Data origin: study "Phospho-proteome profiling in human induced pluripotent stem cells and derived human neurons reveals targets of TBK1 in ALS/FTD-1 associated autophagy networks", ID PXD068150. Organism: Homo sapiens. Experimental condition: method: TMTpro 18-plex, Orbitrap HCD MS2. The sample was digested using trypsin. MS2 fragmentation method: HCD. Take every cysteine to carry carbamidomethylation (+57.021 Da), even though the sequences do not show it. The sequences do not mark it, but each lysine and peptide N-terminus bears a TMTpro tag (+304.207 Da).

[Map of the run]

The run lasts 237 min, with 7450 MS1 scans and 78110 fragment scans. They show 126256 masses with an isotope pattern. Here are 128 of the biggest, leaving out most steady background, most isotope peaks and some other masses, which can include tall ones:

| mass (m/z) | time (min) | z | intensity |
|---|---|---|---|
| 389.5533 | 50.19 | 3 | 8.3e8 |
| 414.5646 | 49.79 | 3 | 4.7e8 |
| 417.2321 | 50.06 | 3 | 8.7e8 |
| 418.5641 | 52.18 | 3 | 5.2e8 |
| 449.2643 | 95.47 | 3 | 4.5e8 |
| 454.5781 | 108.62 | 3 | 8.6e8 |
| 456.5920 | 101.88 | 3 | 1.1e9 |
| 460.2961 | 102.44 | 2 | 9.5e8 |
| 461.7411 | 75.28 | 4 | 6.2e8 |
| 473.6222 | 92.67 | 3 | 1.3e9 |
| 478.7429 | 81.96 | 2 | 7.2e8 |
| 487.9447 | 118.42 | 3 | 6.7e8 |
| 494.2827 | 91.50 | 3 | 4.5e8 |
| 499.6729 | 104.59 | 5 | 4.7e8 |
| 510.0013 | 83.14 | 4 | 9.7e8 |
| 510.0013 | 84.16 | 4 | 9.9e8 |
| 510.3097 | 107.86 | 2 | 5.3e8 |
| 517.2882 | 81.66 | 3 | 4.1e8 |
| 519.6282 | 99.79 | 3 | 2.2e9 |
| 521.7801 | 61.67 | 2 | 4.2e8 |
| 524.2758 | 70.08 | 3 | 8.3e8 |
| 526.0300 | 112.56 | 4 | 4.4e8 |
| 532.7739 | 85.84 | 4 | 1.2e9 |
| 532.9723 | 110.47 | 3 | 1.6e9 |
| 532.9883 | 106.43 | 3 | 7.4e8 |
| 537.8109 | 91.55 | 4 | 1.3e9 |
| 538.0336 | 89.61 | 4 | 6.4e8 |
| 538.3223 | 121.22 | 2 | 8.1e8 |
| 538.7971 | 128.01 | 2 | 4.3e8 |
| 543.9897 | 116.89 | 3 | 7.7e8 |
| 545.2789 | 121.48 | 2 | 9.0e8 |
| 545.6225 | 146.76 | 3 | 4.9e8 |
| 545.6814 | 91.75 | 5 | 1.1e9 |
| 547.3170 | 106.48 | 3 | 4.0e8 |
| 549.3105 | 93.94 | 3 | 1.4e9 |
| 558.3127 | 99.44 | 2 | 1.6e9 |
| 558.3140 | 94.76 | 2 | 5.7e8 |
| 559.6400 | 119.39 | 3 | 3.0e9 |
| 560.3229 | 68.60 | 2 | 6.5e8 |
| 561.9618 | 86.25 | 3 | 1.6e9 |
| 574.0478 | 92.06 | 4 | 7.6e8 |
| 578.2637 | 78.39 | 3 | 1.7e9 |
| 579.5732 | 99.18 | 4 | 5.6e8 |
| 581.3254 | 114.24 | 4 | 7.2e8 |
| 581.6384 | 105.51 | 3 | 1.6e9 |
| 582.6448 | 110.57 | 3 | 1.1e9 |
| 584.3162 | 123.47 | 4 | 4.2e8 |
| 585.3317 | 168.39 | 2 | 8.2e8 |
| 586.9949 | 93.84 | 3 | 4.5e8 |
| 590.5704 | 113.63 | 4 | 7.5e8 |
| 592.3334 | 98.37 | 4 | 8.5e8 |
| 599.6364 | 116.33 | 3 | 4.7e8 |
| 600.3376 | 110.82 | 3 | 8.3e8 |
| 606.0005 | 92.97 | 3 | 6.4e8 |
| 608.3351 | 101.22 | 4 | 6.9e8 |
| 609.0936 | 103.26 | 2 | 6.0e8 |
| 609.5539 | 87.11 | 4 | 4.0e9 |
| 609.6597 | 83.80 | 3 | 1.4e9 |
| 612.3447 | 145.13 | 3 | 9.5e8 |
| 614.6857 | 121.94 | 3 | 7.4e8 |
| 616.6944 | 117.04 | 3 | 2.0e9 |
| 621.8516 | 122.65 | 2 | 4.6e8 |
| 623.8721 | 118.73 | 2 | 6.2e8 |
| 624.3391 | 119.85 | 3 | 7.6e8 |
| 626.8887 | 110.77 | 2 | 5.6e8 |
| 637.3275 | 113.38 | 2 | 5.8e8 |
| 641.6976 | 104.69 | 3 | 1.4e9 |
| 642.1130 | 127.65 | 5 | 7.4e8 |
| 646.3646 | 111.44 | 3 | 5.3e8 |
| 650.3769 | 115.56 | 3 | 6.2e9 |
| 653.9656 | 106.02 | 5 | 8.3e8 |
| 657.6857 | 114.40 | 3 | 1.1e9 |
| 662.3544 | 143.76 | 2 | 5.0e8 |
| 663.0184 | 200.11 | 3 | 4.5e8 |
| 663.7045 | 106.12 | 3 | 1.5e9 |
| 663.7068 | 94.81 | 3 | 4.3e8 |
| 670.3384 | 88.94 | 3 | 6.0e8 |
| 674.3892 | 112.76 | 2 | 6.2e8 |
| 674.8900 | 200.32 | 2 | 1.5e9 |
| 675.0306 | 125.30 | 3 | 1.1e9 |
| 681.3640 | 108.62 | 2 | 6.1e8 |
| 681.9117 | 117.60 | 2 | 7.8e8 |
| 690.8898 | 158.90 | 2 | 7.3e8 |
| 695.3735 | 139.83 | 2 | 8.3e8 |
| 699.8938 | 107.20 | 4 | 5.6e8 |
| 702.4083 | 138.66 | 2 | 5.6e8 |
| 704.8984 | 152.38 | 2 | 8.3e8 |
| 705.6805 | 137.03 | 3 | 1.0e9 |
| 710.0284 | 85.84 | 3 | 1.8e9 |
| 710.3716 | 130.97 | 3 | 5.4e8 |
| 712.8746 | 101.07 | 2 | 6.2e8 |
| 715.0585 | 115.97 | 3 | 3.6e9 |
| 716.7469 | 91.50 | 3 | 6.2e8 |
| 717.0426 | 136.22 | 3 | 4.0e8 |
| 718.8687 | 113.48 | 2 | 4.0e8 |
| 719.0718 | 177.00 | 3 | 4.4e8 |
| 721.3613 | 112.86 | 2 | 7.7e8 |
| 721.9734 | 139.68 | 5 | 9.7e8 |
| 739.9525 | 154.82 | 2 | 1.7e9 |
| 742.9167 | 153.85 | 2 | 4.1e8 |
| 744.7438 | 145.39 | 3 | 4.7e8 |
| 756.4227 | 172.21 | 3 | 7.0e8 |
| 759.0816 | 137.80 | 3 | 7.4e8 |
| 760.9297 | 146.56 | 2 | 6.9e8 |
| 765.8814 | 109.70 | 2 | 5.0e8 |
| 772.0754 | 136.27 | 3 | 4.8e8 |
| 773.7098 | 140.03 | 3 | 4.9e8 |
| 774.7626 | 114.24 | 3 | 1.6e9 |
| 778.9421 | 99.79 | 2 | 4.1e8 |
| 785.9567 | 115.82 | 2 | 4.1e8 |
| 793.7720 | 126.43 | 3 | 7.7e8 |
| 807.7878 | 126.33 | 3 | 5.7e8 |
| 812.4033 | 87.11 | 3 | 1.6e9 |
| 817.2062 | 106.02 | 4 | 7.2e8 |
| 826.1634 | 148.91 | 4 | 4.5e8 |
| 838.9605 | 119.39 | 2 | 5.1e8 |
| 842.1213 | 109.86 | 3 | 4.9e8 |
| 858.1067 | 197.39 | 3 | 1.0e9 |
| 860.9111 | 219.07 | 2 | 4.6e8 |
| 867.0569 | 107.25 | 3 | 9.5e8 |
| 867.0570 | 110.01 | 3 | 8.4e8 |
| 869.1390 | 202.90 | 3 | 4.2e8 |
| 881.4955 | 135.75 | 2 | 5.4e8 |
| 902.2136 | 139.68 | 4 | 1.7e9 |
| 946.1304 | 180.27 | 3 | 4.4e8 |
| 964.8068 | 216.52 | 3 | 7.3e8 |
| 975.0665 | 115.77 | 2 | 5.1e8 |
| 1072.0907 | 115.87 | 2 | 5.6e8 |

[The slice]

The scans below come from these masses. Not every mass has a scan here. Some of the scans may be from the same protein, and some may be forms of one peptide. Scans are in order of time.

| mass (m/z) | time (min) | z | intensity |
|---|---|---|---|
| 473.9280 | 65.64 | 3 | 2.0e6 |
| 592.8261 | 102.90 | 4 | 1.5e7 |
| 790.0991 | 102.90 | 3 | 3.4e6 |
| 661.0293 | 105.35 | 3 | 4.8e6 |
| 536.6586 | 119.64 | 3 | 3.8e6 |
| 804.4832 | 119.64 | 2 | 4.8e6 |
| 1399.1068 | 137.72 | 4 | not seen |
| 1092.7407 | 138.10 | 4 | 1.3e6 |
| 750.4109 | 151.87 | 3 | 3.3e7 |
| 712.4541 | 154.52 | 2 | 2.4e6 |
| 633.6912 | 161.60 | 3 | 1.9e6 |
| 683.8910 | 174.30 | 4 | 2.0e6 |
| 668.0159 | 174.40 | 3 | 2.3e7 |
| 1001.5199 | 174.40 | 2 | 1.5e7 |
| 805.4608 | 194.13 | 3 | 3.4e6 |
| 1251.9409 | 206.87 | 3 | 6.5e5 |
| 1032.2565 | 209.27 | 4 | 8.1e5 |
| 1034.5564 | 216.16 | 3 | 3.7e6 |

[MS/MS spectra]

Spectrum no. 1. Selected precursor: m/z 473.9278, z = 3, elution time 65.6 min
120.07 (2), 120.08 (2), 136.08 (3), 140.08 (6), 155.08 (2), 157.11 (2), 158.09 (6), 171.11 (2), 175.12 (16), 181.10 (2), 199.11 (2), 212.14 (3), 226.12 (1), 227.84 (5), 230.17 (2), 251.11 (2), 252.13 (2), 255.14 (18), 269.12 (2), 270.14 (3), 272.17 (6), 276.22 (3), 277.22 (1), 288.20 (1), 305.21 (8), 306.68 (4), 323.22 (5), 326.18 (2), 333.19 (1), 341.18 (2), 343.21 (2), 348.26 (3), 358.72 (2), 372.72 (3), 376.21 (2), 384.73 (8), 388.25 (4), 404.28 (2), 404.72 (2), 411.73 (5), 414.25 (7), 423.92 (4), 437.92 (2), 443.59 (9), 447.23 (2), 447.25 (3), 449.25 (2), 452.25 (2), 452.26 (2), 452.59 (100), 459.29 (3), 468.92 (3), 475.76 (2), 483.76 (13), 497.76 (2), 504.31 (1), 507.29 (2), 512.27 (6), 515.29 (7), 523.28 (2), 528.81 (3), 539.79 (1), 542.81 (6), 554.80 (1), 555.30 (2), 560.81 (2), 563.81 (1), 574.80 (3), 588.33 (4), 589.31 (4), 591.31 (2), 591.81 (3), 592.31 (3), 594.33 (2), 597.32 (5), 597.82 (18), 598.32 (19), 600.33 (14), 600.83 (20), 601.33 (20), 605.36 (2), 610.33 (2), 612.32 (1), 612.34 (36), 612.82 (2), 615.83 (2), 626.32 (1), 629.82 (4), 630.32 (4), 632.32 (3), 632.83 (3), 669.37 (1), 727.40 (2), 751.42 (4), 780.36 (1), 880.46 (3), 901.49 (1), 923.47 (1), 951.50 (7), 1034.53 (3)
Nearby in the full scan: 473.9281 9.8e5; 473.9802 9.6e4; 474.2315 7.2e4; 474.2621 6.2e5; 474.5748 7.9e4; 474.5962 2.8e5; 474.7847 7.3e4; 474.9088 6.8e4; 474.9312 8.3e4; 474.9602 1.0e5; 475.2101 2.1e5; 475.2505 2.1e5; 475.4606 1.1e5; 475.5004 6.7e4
ID: M[Oxidation]AERPTAAPR, probability 0.99
From: Anillin (ANLN, Q9NQW6)
Fragment assignments: 175.12 y1; 272.17 y2; 343.21 y3; 414.25 y4; 515.29 y5; 612.34 y6; 306.68 y6++; 384.73 y7++; 449.25 y8++; 452.25 b1; 523.28 b2; 404.72 b4++; 574.80 b8++; 157.11 y1-H2O; 158.09 y1-NH3; 255.14 y2-NH3; 326.18 y3-NH3; 594.33 y6-H2O; 751.42 y7-NH3; 376.21 y7-NH3++; 880.46 y8-NH3; 951.50 y9-NH3; 475.76 y9-H2O++; 459.29 b2-CH4SO; 588.33 b3-CH4SO; 452.59 precursor-CH4SO+++; 252.13 internal PTA-H2O; 270.14 internal PTA; 341.18 internal PTAA; 305.21 whole tag

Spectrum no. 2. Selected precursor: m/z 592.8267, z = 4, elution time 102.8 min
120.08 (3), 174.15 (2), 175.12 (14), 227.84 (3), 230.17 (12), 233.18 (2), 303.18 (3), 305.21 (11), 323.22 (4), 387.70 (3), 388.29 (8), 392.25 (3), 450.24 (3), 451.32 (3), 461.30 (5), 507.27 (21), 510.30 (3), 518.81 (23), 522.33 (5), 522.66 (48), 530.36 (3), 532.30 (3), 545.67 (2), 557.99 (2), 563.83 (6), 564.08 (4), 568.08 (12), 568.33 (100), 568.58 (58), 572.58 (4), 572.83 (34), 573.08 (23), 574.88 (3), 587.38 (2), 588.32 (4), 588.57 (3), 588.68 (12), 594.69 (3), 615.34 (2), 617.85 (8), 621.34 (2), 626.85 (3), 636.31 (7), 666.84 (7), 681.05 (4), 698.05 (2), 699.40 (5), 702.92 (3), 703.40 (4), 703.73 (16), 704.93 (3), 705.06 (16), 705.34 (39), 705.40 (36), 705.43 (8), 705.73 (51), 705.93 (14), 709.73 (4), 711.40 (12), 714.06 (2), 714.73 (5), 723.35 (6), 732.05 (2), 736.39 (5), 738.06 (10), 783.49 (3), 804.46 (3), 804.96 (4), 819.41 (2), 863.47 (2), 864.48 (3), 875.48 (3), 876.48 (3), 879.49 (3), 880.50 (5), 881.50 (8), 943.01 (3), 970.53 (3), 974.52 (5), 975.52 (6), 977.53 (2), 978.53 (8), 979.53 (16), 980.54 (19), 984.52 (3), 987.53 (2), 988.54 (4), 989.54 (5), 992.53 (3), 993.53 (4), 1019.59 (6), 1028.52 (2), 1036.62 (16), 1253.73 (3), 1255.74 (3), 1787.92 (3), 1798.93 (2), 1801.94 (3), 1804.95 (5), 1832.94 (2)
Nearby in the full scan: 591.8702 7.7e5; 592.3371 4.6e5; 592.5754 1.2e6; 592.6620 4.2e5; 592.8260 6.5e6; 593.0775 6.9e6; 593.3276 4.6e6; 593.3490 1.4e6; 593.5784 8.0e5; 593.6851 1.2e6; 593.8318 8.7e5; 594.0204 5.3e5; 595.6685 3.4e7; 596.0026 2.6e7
ID: SDES[Phospho]PKPGKFQR, probability 0.99
From: Anillin (ANLN, Q9NQW6)
Fragment assignments: 175.12 y1; 303.18 y2; 450.24 y3; 1036.62 y6; 518.81 y6++; 783.49 y8++; 522.66 y8+++; 621.34 y10+++; 392.25 b1; 507.27 b2; 636.31 b3; 666.84 b6++; 732.05 b11+++; 1019.59 y6-NH3; 510.30 y6-NH3++; 705.34 b4-H3PO4; 617.85 b6-H3PO4++; 568.33 precursor-H3PO4++++; 588.32 precursor-H2O++++; 588.57 precursor-NH3++++; 587.38 internal KPG; 120.08 Imm-F; 305.21 whole tag; 568.58 precursor-H3PO4++++ M+1

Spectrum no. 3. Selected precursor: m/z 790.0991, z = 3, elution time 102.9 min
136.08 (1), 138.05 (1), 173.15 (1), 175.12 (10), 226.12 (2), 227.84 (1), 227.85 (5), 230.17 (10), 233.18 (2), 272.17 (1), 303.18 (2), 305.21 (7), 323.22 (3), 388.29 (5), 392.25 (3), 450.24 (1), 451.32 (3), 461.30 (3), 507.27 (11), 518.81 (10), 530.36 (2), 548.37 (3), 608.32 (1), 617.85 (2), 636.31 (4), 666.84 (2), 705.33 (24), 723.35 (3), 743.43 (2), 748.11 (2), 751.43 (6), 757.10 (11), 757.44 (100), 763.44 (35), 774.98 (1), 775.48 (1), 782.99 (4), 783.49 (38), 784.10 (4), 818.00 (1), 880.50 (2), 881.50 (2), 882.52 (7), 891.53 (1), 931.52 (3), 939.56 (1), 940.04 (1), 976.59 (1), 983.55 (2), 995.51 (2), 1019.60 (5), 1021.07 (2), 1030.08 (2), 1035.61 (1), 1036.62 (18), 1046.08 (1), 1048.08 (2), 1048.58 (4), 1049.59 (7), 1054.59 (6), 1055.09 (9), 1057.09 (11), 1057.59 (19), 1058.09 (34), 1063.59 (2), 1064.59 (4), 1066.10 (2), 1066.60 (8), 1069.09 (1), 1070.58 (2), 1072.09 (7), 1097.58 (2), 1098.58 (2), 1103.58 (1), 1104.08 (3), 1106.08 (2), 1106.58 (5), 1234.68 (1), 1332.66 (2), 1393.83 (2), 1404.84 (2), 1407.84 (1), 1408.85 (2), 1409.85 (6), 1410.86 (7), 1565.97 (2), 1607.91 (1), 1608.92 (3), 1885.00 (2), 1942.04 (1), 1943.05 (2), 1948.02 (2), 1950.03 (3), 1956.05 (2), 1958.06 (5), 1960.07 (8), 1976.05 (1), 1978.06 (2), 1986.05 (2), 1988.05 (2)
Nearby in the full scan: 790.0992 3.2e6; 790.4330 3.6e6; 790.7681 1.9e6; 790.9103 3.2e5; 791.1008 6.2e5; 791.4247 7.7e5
The same neutral mass as scan 2, at another charge and at about the same time. Shared peaks include that scan's b3, b6++, y1, y2, y3, y6, y6++ and y8++.
ID: SDES[Phospho]PKPGKFQR, probability 0.99
From: Anillin (ANLN, Q9NQW6)
Fragment assignments: 175.12 y1; 303.18 y2; 450.24 y3; 939.56 y5; 1036.62 y6; 518.81 y6++; 1565.97 y8; 783.49 y8++; 931.52 y10++; 392.25 b1; 507.27 b2; 636.31 b3; 1332.66 b6; 666.84 b6++; 1097.58 b11++; 1019.60 y6-NH3; 774.98 y8-NH3++; 818.00 y9-H3PO4++; 882.52 y10-H3PO4++; 940.04 y11-H3PO4++; 705.33 b4-H3PO4; 1234.68 b6-H3PO4; 617.85 b6-H3PO4++; 608.32 a3; 757.44 precursor-H3PO4+++; 784.10 precursor-H2O+++; 530.36 internal PK; 305.21 whole tag; 775.48 y8-NH3++ M+1

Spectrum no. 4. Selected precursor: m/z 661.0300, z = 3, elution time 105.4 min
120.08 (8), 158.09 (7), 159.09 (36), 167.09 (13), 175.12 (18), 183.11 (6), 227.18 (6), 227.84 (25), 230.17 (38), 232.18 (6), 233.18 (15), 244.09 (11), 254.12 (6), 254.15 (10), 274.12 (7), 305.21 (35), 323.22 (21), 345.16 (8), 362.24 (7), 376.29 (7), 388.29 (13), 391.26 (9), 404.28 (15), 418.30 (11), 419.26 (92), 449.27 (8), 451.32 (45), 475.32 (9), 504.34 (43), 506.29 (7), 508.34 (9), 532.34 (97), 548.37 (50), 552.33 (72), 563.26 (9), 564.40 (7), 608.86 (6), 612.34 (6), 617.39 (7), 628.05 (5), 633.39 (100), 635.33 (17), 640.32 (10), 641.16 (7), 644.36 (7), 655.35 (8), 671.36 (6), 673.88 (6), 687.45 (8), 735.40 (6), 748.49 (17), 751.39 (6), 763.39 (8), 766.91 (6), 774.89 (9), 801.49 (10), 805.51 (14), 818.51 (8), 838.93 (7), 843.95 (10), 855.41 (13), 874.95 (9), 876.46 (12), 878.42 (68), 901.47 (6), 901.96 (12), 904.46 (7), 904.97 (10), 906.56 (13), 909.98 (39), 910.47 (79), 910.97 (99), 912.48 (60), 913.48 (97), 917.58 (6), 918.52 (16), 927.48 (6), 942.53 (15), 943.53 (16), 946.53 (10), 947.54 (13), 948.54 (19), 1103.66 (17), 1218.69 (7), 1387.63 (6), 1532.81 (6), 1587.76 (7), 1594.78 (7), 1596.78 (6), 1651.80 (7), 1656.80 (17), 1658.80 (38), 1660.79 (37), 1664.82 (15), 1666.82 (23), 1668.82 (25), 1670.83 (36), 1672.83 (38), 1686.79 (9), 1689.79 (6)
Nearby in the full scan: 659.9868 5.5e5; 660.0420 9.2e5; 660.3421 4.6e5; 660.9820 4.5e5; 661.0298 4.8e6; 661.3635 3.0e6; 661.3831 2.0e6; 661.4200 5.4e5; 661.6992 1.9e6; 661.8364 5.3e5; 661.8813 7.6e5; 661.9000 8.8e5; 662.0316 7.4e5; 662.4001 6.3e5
ID: GSGEQDWVNRPK, probability 0.99
From: Interferon regulatory factor 2-binding protein 2 (IRF2BP2, Q7Z5L9)
Fragment assignments: 451.32 y1; 548.37 y2; 818.51 y4; 917.58 y5; 1103.66 y6; 552.33 y6++; 1218.69 y7; 673.88 y8++; 1532.81 y10; 766.91 y10++; 362.24 b1; 449.27 b2; 506.29 b3; 635.33 b4; 763.39 b5; 878.42 b6; 687.45 y3-NH3; 801.49 y4-NH3; 735.40 a5; 655.35 precursor-NH3+++; 159.09 Imm-W; 305.21 whole tag

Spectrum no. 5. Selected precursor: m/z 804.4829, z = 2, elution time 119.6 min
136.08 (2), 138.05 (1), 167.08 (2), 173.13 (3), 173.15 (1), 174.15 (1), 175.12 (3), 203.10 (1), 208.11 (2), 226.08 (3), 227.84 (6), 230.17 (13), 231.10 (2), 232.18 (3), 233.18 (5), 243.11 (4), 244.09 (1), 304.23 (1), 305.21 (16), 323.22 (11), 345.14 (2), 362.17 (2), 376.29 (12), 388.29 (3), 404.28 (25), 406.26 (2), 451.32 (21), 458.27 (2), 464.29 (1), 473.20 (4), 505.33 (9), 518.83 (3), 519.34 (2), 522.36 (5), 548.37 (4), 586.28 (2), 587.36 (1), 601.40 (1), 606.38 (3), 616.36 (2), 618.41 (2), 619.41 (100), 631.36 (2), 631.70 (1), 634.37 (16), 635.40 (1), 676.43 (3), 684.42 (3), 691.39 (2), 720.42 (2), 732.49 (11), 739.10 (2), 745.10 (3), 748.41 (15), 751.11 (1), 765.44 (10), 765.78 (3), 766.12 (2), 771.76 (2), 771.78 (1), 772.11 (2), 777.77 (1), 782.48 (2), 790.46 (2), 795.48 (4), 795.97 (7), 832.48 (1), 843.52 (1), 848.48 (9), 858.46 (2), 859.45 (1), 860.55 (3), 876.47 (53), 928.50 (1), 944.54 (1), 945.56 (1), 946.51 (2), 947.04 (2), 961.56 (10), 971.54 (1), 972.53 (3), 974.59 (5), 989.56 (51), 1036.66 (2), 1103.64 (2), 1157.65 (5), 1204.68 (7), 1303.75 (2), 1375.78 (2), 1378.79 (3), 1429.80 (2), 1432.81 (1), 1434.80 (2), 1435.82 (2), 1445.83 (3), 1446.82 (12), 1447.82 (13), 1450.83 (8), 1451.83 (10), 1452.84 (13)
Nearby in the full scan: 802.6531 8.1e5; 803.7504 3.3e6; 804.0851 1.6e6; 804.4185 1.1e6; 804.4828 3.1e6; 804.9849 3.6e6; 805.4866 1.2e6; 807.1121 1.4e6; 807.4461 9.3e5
ID: VTENQIPAK, probability 0.99
From: Anillin (ANLN, Q9NQW6)
Fragment assignments: 451.32 y1; 522.36 y2; 619.41 y3; 732.49 y4; 860.55 y5; 974.59 y6; 1103.64 y7; 1204.68 y8; 404.28 b1; 505.33 b2; 634.37 b3; 748.41 b4; 876.47 b5; 989.56 b6; 1157.65 b8; 601.40 y3-H2O; 843.52 y5-NH3; 616.36 b3-H2O; 858.46 b5-H2O; 859.45 b5-NH3; 971.54 b6-H2O; 972.53 b6-NH3; 376.29 a1; 606.38 a3; 720.42 a4; 848.48 a5; 961.56 a6; 795.48 precursor-H2O++; 795.97 precursor-NH3++; 203.10 internal TE-CO; 226.08 internal EN-H2O; 231.10 internal TE; 243.11 internal NQ; 244.09 internal EN; 345.14 internal TEN; 473.20 internal TENQ; 305.21 whole tag

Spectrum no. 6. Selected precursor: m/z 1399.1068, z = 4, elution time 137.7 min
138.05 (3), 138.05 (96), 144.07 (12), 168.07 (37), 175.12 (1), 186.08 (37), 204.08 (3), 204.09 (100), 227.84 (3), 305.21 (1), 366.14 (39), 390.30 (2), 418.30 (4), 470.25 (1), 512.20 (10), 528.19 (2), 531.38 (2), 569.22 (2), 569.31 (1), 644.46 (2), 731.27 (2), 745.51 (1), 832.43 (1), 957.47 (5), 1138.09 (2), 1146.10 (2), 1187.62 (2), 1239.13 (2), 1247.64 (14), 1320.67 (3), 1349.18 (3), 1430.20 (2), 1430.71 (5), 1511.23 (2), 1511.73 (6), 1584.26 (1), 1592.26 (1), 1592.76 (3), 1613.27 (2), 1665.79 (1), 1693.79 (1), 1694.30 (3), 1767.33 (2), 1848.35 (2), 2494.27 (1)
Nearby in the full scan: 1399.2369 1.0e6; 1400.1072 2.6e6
ID: ILLTCSLNDSATEVTGHR carrying about 3301 Da of N-glycan of unsettled composition, taking the precursor as the M+1 isotope peak, probability 0.90
From: Basigin (BSG, P35613)
Fragment assignments: 175.12 y1; 470.25 y4; 569.31 y5; 957.47 y9; 418.30 b1; 531.38 b2; 644.46 b3; 745.51 b4; 390.30 a1; 138.05 ox HexNAc fragment; 144.07 ox HexNAc fragment; 168.07 ox HexNAc-2H2O; 186.08 ox HexNAc-H2O; 204.09 ox HexNAc; 366.14 ox HexHexNAc; 512.20 ox HexHexNAcFuc; 528.19 ox Hex2HexNAc; 1146.10 Y0++; 1247.64 Y1++; 1320.67 Y1+Fuc++; 1349.18 Y2++; 1430.20 Y3++; 1511.23 Y4++; 1592.26 Y5++; 2494.27 Y1; 305.21 whole tag; 1430.71 Y3++ M+1; 1511.73 Y4++ M+1; 1592.76 Y5++ M+1

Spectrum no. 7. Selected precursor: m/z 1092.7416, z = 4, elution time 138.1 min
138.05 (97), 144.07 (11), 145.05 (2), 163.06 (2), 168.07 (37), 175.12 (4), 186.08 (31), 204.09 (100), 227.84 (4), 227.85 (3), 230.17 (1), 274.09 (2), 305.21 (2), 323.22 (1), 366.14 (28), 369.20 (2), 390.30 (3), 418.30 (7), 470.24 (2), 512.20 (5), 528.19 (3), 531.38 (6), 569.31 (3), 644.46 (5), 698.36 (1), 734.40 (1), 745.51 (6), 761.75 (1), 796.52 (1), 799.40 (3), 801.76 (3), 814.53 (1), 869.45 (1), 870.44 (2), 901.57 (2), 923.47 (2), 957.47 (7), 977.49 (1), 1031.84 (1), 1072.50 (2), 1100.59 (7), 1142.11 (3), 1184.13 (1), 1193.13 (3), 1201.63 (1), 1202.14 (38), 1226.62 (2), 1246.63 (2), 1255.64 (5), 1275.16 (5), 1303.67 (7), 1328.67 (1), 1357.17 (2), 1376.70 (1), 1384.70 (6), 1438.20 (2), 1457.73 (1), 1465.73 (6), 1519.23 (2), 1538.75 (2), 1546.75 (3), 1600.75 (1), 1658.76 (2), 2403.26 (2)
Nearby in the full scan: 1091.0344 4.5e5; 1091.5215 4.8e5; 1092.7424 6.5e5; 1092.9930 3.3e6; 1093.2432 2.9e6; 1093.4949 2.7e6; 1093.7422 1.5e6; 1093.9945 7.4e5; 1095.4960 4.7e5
ID: no confident match

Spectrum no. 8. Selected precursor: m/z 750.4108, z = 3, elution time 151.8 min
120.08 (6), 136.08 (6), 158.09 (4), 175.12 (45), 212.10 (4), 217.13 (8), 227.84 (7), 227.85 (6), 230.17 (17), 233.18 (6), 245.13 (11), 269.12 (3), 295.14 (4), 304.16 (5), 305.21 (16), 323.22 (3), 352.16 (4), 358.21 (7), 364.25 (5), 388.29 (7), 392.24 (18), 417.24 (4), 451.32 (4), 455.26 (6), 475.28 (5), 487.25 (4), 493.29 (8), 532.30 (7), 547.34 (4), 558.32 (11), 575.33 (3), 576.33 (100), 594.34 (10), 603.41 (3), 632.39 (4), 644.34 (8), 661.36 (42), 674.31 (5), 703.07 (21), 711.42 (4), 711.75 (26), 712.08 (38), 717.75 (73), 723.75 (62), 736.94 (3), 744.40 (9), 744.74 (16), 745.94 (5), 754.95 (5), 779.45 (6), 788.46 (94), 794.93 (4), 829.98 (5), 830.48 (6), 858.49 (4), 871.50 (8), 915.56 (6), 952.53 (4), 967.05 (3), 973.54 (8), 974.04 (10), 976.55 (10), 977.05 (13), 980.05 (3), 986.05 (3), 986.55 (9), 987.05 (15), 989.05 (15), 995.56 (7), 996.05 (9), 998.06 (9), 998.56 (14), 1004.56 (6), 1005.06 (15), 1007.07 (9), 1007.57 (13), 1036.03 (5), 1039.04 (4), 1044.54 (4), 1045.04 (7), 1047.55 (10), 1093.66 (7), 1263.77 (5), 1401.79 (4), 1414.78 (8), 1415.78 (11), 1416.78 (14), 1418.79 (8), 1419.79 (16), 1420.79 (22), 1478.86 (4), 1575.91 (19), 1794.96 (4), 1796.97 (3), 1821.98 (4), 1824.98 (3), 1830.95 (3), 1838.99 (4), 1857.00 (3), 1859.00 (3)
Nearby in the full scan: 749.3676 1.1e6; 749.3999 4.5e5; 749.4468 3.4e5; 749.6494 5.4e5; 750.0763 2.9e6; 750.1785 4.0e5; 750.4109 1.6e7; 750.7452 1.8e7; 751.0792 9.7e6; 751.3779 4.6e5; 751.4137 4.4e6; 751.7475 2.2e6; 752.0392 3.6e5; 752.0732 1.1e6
ID: STT[Phospho]PGGTGIKPFLER, probability 0.99
From: Anillin (ANLN, Q9NQW6)
Fragment assignments: 175.12 y1; 304.16 y2; 417.24 y3; 661.36 y5; 1093.66 y6; 547.34 y6++; 1263.77 y8; 632.39 y8++; 711.42 y10++; 1478.86 y11; 1575.91 y12; 788.46 y12++; 392.24 b1; 493.29 b2; 674.31 b3; 794.93 b10++; 158.09 y1-NH3; 644.34 y5-NH3; 779.45 y12-H2O++; 829.98 y13-H3PO4++; 475.28 b2-H2O; 576.33 b3-H3PO4; 745.94 b10-H3PO4++; 364.25 a1; 717.75 precursor-H3PO4+++; 744.40 precursor-H2O+++; 744.74 precursor-NH3+++; 212.10 internal PGG; 217.13 internal PF-CO; 245.13 internal PF; 358.21 internal PFL; 487.25 internal PFLE; 603.41 internal GIK; 120.08 Imm-F; 305.21 whole tag; 830.48 y13-H3PO4++ M+1

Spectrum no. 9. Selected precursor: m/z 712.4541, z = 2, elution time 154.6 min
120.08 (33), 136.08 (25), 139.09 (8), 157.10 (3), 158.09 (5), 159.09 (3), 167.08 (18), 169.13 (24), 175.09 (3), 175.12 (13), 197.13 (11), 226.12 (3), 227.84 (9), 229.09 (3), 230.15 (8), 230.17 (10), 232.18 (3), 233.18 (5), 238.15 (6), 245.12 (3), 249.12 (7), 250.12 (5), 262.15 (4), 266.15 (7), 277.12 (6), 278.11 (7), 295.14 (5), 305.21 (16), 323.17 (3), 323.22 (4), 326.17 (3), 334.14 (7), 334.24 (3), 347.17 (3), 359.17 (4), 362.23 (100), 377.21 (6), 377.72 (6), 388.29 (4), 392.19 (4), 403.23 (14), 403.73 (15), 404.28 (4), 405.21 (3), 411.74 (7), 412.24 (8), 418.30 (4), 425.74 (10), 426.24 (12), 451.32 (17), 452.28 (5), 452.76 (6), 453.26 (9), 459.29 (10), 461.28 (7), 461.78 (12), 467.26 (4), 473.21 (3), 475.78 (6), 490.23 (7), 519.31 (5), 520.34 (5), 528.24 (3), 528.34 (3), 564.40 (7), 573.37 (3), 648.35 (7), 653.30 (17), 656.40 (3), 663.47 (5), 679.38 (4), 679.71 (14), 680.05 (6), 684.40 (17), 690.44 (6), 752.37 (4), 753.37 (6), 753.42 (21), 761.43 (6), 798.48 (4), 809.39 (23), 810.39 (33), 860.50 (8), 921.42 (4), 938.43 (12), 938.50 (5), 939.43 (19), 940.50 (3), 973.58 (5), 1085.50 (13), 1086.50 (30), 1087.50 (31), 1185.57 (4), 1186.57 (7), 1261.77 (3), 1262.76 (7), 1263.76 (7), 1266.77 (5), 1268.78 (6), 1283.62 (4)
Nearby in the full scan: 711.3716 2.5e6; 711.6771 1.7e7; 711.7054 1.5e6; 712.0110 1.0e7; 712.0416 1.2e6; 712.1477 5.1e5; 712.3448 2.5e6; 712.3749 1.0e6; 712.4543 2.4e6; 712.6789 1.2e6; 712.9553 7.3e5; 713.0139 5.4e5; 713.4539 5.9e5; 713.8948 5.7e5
ID: VDEIVLK, probability 0.90
From: 5-taurinomethyluridine-[tRNA] synthase subunit MTO1, mitochondrial (MTO1, Q9Y2Z2)
Fragment assignments: 451.32 y1; 564.40 y2; 663.47 y3; 404.28 b1; 519.31 b2; 648.35 b3; 761.43 b4; 860.50 b5; 973.58 b6; 305.21 whole tag

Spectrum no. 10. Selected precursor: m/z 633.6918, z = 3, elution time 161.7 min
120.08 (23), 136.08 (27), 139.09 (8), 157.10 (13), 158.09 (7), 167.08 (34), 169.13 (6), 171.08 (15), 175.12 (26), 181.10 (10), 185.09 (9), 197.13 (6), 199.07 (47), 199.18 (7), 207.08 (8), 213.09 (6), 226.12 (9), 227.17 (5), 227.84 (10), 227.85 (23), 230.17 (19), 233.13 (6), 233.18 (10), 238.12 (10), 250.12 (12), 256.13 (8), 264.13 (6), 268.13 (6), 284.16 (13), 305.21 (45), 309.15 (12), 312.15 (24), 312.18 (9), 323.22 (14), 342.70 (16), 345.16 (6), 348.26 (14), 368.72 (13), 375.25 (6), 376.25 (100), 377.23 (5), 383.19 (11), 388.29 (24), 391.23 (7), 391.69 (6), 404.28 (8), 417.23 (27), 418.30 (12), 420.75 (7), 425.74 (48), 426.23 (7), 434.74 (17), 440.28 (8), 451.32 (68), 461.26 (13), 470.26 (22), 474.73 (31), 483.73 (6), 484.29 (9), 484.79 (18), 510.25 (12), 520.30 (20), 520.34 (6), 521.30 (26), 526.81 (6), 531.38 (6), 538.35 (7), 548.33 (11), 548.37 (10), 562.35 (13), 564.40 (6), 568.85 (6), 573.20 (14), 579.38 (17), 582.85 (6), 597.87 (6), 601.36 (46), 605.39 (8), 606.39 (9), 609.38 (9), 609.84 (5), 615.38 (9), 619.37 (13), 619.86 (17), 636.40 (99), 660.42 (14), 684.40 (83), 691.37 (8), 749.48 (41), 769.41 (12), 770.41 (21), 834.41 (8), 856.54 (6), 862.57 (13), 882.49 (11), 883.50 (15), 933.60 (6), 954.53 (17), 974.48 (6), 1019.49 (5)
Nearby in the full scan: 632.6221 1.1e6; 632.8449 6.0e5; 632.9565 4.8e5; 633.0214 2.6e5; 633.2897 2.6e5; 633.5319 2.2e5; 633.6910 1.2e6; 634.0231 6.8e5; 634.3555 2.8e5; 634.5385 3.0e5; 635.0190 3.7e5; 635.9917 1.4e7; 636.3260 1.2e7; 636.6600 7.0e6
ID: APQT[Phospho]PSALLGQK, probability 0.99
From: DNA-binding protein RFX7 (RFX7, Q2KHR2)
Fragment assignments: 451.32 y1; 579.38 y2; 636.40 y3; 749.48 y4; 375.25 y4++; 862.57 y5; 933.60 y6; 376.25 b1; 601.36 b3; 562.35 y2-NH3; 619.37 y3-NH3; 684.40 b4-H3PO4; 1019.49 b7-H2O; 348.26 a1; 238.12 internal PSA-H2O; 256.13 internal PSA; 305.21 whole tag

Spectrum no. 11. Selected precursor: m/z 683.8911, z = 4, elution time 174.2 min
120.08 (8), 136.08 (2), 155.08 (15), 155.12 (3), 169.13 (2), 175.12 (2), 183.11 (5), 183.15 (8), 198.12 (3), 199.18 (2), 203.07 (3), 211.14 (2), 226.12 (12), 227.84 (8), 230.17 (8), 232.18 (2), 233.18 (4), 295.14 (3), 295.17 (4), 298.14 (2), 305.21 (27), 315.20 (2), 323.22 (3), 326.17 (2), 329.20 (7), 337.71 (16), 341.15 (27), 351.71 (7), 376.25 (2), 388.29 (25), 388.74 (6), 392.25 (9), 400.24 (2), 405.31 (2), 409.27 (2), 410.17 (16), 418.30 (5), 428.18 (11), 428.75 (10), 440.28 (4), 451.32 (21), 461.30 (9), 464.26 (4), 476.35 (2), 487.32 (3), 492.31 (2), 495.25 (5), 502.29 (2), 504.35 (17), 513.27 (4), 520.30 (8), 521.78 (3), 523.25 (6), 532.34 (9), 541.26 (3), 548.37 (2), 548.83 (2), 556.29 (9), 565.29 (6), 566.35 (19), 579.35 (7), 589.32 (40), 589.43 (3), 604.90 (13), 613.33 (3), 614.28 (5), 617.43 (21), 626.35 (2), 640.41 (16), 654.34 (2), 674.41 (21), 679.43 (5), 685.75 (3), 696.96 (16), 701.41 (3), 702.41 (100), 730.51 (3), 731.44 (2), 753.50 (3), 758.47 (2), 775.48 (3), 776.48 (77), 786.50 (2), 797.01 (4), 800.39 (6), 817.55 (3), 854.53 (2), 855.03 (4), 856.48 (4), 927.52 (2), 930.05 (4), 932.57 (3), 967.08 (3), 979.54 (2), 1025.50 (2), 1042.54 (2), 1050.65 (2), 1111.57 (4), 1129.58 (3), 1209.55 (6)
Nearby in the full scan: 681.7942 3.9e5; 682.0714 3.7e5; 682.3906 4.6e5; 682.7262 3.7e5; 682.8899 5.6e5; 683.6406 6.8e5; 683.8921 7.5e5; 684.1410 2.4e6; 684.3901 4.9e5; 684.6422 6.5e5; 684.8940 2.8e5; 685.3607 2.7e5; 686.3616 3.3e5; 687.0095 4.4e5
ID: SQS[Phospho]LPGADSLLAKPIDK, probability 0.99
From: Transformation/transcription domain-associated protein (TRRAP, Q9Y4A5)
Fragment assignments: 451.32 y1; 566.35 y2; 679.43 y3; 776.48 y4; 388.74 y4++; 604.90 y5++; 640.41 y6++; 696.96 y7++; 753.50 y8++; 797.01 y9++; 854.53 y10++; 967.08 y13++; 392.25 b1; 520.30 b2; 800.39 b4; 1025.50 b7; 758.47 y4-H2O; 502.29 b2-H2O; 589.32 b3-H3PO4; 702.41 b4-H3PO4; 856.48 b6-H3PO4; 927.52 b7-H3PO4; 1042.54 b8-H3PO4; 1129.58 b9-H3PO4; 1209.55 b9-H2O; 930.05 b13-H3PO4++; 492.31 a2; 155.08 internal PG; 183.15 internal LP-CO; 203.07 internal DS; 211.14 internal LP; 226.12 internal PGA; 326.17 internal PID; 341.15 internal PGAD; 428.18 internal PGADS; 476.35 internal AK-CO; 504.35 internal AK; 541.26 internal PGADSL; 617.43 internal LAK; 730.51 internal LLAK; 305.21 whole tag; 855.03 y10++ M+1

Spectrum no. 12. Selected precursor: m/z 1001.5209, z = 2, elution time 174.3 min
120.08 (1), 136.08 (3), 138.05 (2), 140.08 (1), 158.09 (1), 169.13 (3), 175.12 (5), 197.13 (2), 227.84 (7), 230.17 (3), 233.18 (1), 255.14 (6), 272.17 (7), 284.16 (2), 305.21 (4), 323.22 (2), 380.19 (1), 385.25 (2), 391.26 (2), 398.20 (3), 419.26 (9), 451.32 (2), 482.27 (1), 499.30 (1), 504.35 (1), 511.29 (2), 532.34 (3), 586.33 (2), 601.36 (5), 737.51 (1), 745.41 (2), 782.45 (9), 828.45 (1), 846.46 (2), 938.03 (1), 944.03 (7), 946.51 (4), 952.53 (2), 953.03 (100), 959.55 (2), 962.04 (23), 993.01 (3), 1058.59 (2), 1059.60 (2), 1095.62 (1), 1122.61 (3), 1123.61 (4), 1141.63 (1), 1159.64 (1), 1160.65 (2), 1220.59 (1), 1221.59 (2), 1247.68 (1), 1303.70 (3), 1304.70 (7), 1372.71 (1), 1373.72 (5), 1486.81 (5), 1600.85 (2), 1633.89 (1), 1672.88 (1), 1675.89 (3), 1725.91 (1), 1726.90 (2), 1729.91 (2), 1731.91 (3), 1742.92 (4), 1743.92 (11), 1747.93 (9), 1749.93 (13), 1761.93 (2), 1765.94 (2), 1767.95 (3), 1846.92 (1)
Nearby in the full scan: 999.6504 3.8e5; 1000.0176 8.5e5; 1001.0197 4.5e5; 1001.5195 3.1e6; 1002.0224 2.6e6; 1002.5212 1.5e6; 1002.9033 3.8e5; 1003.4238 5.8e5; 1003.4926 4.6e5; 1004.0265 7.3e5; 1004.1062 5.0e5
ID: NLS[Phospho]GSTLYPVSNIPR, probability 0.98
From: DNA-binding protein RFX7 (RFX7, Q2KHR2)
Fragment assignments: 175.12 y1; 272.17 y2; 385.25 y3; 499.30 y4; 586.33 y5; 782.45 y7; 1058.59 y9; 1159.64 y10; 1303.70 y12; 419.26 b1; 532.34 b2; 1220.59 b8; 158.09 y1-NH3; 255.14 y2-NH3; 482.27 y4-NH3; 1141.63 y10-H2O; 1372.71 y13-H3PO4; 601.36 b3-H3PO4; 745.41 b5-H3PO4; 846.46 b6-H3PO4; 959.55 b7-H3PO4; 1122.61 b8-H3PO4; 391.26 a1; 504.35 a2; 952.53 precursor-H3PO4++; 284.16 internal PVS; 398.20 internal PVSN; 511.29 internal PVSNI; 136.08 Imm-Y; 305.21 whole tag; 1059.60 y9 M+1; 1123.61 b8-H3PO4 M+1; 1221.59 b8 M+1

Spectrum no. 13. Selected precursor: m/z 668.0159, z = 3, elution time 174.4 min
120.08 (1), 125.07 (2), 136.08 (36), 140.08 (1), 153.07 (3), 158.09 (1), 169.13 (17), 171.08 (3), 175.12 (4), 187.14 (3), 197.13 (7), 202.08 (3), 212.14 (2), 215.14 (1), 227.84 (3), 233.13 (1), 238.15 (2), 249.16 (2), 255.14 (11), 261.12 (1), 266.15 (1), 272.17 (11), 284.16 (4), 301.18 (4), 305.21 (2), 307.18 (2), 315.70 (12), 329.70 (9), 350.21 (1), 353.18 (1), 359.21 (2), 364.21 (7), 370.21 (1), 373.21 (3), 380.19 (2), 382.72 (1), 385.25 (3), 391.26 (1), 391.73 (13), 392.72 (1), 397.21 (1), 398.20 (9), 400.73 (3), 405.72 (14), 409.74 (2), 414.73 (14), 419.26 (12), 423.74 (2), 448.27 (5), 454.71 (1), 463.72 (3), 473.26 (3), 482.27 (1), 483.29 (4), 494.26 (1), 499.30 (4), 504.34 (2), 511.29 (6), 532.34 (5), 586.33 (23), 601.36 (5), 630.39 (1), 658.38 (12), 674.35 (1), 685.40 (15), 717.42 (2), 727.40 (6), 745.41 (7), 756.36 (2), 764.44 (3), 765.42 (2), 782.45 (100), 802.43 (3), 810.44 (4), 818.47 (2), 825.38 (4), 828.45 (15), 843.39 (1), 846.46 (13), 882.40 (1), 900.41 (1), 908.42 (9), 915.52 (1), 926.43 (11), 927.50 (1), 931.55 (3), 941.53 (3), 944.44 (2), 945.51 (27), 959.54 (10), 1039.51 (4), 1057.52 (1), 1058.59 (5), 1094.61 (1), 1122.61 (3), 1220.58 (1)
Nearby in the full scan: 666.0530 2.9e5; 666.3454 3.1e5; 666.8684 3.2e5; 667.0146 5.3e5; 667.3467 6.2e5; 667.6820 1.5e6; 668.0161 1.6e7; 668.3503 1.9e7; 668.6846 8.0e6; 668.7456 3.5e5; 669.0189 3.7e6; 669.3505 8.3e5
Same neutral mass as scan 12, at another charge and at about the same time. Shared peaks include that scan's b8, y1, y2, y3, y4, y5, y7 and y9.
ID: NLS[Phospho]GSTLYPVSNIPR, probability 0.99
From: DNA-binding protein RFX7 (RFX7, Q2KHR2)
Fragment assignments: 175.12 y1; 272.17 y2; 385.25 y3; 499.30 y4; 586.33 y5; 685.40 y6; 782.45 y7; 391.73 y7++; 945.51 y8; 473.26 y8++; 1058.59 y9; 419.26 b1; 532.34 b2; 756.36 b4; 843.39 b5; 944.44 b6; 1057.52 b7; 1220.58 b8; 158.09 y1-NH3; 255.14 y2-NH3; 482.27 y4-NH3; 764.44 y7-H2O; 765.42 y7-NH3; 382.72 y7-H2O++; 927.50 y8-H2O; 601.36 b3-H3PO4; 658.38 b4-H3PO4; 745.41 b5-H3PO4; 825.38 b5-H2O; 846.46 b6-H3PO4; 926.43 b6-H2O; 959.54 b7-H3PO4; 1039.51 b7-H2O; 1122.61 b8-H3PO4; 391.26 a1; 504.34 a2; 169.13 internal PV-CO; 187.14 internal TL-CO; 197.13 internal PV; 202.08 internal SN; 215.14 internal TL; 233.13 internal YP-CO; 261.12 internal YP; 266.15 internal PVS-H2O; 284.16 internal PVS; 398.20 internal PVSN; 511.29 internal PVSNI; 136.08 Imm-Y; 305.21 whole tag

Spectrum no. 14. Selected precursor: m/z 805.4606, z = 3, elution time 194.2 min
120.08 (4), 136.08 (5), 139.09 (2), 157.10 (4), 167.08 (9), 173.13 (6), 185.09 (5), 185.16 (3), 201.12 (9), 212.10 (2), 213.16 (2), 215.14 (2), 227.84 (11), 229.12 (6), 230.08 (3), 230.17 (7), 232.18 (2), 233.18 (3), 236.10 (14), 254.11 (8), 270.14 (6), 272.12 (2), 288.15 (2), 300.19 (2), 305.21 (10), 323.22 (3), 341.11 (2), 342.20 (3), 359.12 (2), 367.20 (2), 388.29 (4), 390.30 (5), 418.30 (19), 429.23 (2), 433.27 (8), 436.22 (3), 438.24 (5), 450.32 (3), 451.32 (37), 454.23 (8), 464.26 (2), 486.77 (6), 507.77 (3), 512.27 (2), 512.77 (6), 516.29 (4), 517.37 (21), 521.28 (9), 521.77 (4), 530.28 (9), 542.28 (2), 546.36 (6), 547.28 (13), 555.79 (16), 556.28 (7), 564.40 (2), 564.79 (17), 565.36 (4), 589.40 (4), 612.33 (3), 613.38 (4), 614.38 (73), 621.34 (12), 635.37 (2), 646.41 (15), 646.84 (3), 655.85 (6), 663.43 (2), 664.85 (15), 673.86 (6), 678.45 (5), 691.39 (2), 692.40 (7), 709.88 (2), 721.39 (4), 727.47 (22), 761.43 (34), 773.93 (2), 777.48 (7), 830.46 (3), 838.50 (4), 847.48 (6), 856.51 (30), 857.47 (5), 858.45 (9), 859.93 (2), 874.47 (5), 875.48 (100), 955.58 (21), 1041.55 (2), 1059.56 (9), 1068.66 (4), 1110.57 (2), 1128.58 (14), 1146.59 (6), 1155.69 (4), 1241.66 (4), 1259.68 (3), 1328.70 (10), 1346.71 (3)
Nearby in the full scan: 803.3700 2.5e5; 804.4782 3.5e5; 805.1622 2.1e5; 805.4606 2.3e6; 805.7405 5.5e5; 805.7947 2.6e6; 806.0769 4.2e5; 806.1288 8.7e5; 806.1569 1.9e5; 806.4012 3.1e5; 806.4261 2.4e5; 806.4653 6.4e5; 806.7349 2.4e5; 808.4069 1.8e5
ID: LVEDNPSSLSLVEIYK, probability 0.99
From: Transformation/transcription domain-associated protein (TRRAP, Q9Y4A5)
Fragment assignments: 451.32 y1; 614.38 y2; 727.47 y3; 856.51 y4; 955.58 y5; 1068.66 y6; 1155.69 y7; 418.30 b1; 517.37 b2; 646.41 b3; 761.43 b4; 875.48 b5; 1059.56 b7; 1146.59 b8; 1259.68 b9; 1346.71 b10; 838.50 y4-H2O; 857.47 b5-H2O; 858.45 b5-NH3; 1041.55 b7-H2O; 1128.58 b8-H2O; 1241.66 b9-H2O; 1328.70 b10-H2O; 390.30 a1; 847.48 a5; 157.10 internal PS-CO; 167.08 internal PS-H2O; 173.13 internal SL-CO; 185.09 internal PS; 185.16 internal LV-CO; 201.12 internal SL; 212.10 internal NP; 213.16 internal LV; 229.12 internal VE; 230.08 internal DN; 254.11 internal PSS-H2O; 270.14 internal SSL-H2O; 272.12 internal PSS; 288.15 internal SSL; 300.19 internal SLV; 341.11 internal EDN-H2O; 342.20 internal LVE; 359.12 internal EDN; 429.23 internal SLVE; 136.08 Imm-Y; 305.21 whole tag

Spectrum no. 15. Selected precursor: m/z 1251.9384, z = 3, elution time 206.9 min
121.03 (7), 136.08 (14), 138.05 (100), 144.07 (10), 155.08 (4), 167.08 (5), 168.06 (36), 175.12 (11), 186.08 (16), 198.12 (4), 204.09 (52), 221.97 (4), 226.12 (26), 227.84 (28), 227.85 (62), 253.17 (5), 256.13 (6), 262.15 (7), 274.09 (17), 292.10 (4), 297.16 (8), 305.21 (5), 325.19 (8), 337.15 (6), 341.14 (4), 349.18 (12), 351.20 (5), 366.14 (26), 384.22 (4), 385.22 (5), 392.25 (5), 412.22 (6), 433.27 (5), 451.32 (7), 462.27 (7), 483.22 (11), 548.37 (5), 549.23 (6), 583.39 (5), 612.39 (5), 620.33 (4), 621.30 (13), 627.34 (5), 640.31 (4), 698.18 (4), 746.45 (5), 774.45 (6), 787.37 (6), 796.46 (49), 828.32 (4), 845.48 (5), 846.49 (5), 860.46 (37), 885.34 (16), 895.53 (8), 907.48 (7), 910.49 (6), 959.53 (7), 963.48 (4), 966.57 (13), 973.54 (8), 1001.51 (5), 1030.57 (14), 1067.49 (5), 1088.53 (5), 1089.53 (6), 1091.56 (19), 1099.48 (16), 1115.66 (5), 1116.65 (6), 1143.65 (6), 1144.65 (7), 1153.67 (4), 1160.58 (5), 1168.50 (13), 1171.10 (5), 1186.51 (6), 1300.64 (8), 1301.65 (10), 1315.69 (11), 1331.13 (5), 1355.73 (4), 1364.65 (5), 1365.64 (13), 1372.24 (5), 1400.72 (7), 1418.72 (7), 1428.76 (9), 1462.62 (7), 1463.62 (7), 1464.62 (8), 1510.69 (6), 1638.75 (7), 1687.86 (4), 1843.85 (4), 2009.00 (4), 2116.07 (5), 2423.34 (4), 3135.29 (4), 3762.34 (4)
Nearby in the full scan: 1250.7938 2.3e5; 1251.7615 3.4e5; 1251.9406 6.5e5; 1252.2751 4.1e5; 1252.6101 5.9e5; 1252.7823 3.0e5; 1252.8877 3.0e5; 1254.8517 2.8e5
ID: SCS[Phospho]PSPVSPQVQPQ[Deamidated]AADTISDSVAVPASLLGM[Oxidation]R, probability 0.80; or SCS[Phospho]PSPVSPQVQPQAADTISDSVAVPASLLGM[Oxidation]R selected as M+1, probability 0.05
The 1 Da shift has two readings: isotope or deamidation.
From: Anillin (ANLN, Q9NQW6)
Fragment assignments (first sequence): 175.12 y1; 860.46 y8; 959.53 y9; 1030.57 y10; 1418.72 y14; 2116.07 y21; 392.25 b1; 1099.48 b7; 1186.51 b8; 1510.69 b11; 1638.75 b12; 796.46 y8-CH4SO; 895.53 y9-CH4SO; 966.57 y10-CH4SO; 1400.72 y14-H2O; 621.30 b3-H3PO4; 885.34 b5-H2O; 1001.51 b7-H3PO4; 1088.53 b8-H3PO4; 1168.50 b8-H2O; 305.21 whole tag; 1089.53 b8-H3PO4 M+1

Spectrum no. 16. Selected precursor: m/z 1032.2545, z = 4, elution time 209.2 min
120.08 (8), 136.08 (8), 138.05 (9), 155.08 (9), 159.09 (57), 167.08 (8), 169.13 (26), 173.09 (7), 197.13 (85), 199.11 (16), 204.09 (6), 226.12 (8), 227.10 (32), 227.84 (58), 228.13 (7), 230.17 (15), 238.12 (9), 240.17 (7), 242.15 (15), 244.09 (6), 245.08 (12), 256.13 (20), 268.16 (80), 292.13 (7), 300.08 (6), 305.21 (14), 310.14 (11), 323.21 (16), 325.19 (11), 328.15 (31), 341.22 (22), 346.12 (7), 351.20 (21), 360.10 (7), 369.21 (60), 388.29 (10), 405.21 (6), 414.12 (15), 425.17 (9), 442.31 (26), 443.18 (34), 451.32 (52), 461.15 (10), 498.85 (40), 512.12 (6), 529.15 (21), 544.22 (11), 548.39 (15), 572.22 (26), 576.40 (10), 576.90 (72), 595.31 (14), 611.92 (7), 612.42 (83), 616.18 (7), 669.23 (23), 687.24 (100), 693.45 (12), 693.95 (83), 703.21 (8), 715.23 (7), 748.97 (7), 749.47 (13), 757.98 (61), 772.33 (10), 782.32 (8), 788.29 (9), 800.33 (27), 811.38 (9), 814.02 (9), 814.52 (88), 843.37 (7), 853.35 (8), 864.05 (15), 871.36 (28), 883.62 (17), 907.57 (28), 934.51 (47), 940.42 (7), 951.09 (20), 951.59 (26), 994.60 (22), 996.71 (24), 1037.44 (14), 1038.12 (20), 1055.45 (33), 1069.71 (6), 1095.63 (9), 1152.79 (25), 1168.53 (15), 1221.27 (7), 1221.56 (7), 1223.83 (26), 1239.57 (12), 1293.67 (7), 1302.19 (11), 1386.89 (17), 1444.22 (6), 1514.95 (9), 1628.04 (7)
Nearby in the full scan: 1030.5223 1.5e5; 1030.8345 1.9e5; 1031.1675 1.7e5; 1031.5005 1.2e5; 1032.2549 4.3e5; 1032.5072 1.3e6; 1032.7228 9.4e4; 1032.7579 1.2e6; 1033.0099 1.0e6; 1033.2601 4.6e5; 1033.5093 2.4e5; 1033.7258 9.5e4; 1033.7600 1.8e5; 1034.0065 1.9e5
ID: S[Phospho]FDVHKS[Phospho]VM[Oxidation]AS[Phospho]CSEYFYNILKK, probability 0.10; or SFDVHKS[Phospho]VM[Oxidation]AS[Phospho]CS[Phospho]EYFYNILKK, probability 0.10; or S[Phospho]FDVHKS[Phospho]VM[Oxidation]ASCS[Phospho]EYFYNILKK, probability 0.10; or S[Phospho]FDVHKSVM[Oxidation]AS[Phospho]CS[Phospho]EYFYNILKK, probability 0.05
Same sequence; the site is what is uncertain.
From: Kelch-like protein 31 (KLHL31, Q9H511), if the peptide is right
Fragment assignments (first sequence): 451.32 y1; 883.62 y2; 442.31 y2++; 996.71 y3; 498.85 y3++; 1223.83 y5; 612.42 y5++; 1386.89 y6; 693.95 y6++; 120.08 Imm-F; 136.08 Imm-Y; 305.21 whole tag

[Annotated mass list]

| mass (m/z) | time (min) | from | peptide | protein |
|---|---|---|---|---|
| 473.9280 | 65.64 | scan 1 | M[Oxidation]AERPTAAPR | ANLN |
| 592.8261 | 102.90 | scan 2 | SDES[Phospho]PKPGKFQR | ANLN |
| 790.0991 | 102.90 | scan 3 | SDES[Phospho]PKPGKFQR | ANLN |
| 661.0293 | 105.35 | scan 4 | GSGEQDWVNRPK | IRF2BP2 |
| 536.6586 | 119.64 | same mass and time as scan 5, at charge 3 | VTENQIPAK | ANLN |
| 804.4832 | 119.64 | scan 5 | VTENQIPAK | ANLN |
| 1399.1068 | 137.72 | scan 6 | ILLTCSLNDSATEVTGHR carrying about 3301 Da of N-glycan of unsettled composition, taking the precursor as the M+1 isotope peak | BSG |
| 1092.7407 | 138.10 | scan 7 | not assigned | - |
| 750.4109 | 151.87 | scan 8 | STT[Phospho]PGGTGIKPFLER | ANLN |
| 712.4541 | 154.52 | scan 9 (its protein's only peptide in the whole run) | VDEIVLK | MTO1 (rests on one peptide) |
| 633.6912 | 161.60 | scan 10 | APQT[Phospho]PSALLGQK | RFX7 |
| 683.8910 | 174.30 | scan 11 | SQS[Phospho]LPGADSLLAKPIDK | TRRAP |
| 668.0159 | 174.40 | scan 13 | NLS[Phospho]GSTLYPVSNIPR | RFX7 |
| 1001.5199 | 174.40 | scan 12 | NLS[Phospho]GSTLYPVSNIPR | RFX7 |
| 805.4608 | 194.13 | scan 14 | LVEDNPSSLSLVEIYK | TRRAP |
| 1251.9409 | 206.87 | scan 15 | SCS[Phospho]PSPVSPQVQPQ[Deamidated]AADTISDSVAVPASLLGM[Oxidation]R (uncertain) | ANLN |
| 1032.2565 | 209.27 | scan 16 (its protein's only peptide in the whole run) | S[Phospho]FDVHKS[Phospho]VM[Oxidation]AS[Phospho]CSEYFYNILKK (only a guess) | KLHL31, if the peptide is right (rests on one peptide) |
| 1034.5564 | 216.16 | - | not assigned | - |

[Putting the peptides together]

- Scans 1, 2, 3, 5, 8 and 15: 5 peptides of Anillin (ANLN, Q9NQW6). These scans cover residues 23-32, 95-127, 362-376, 492-500 and 639-650 of its 1124 residues.
- Scans 10, 12 and 13: 2 peptides of DNA-binding protein RFX7 (RFX7, Q2KHR2). These scans cover residues 561-572 and 1176-1190 of its 1460 residues.
- Scans 11 and 14: 2 peptides of Transformation/transcription domain-associated protein (TRRAP, Q9Y4A5). These scans cover residues 2075-2091 and 3583-3598 of its 3859 residues.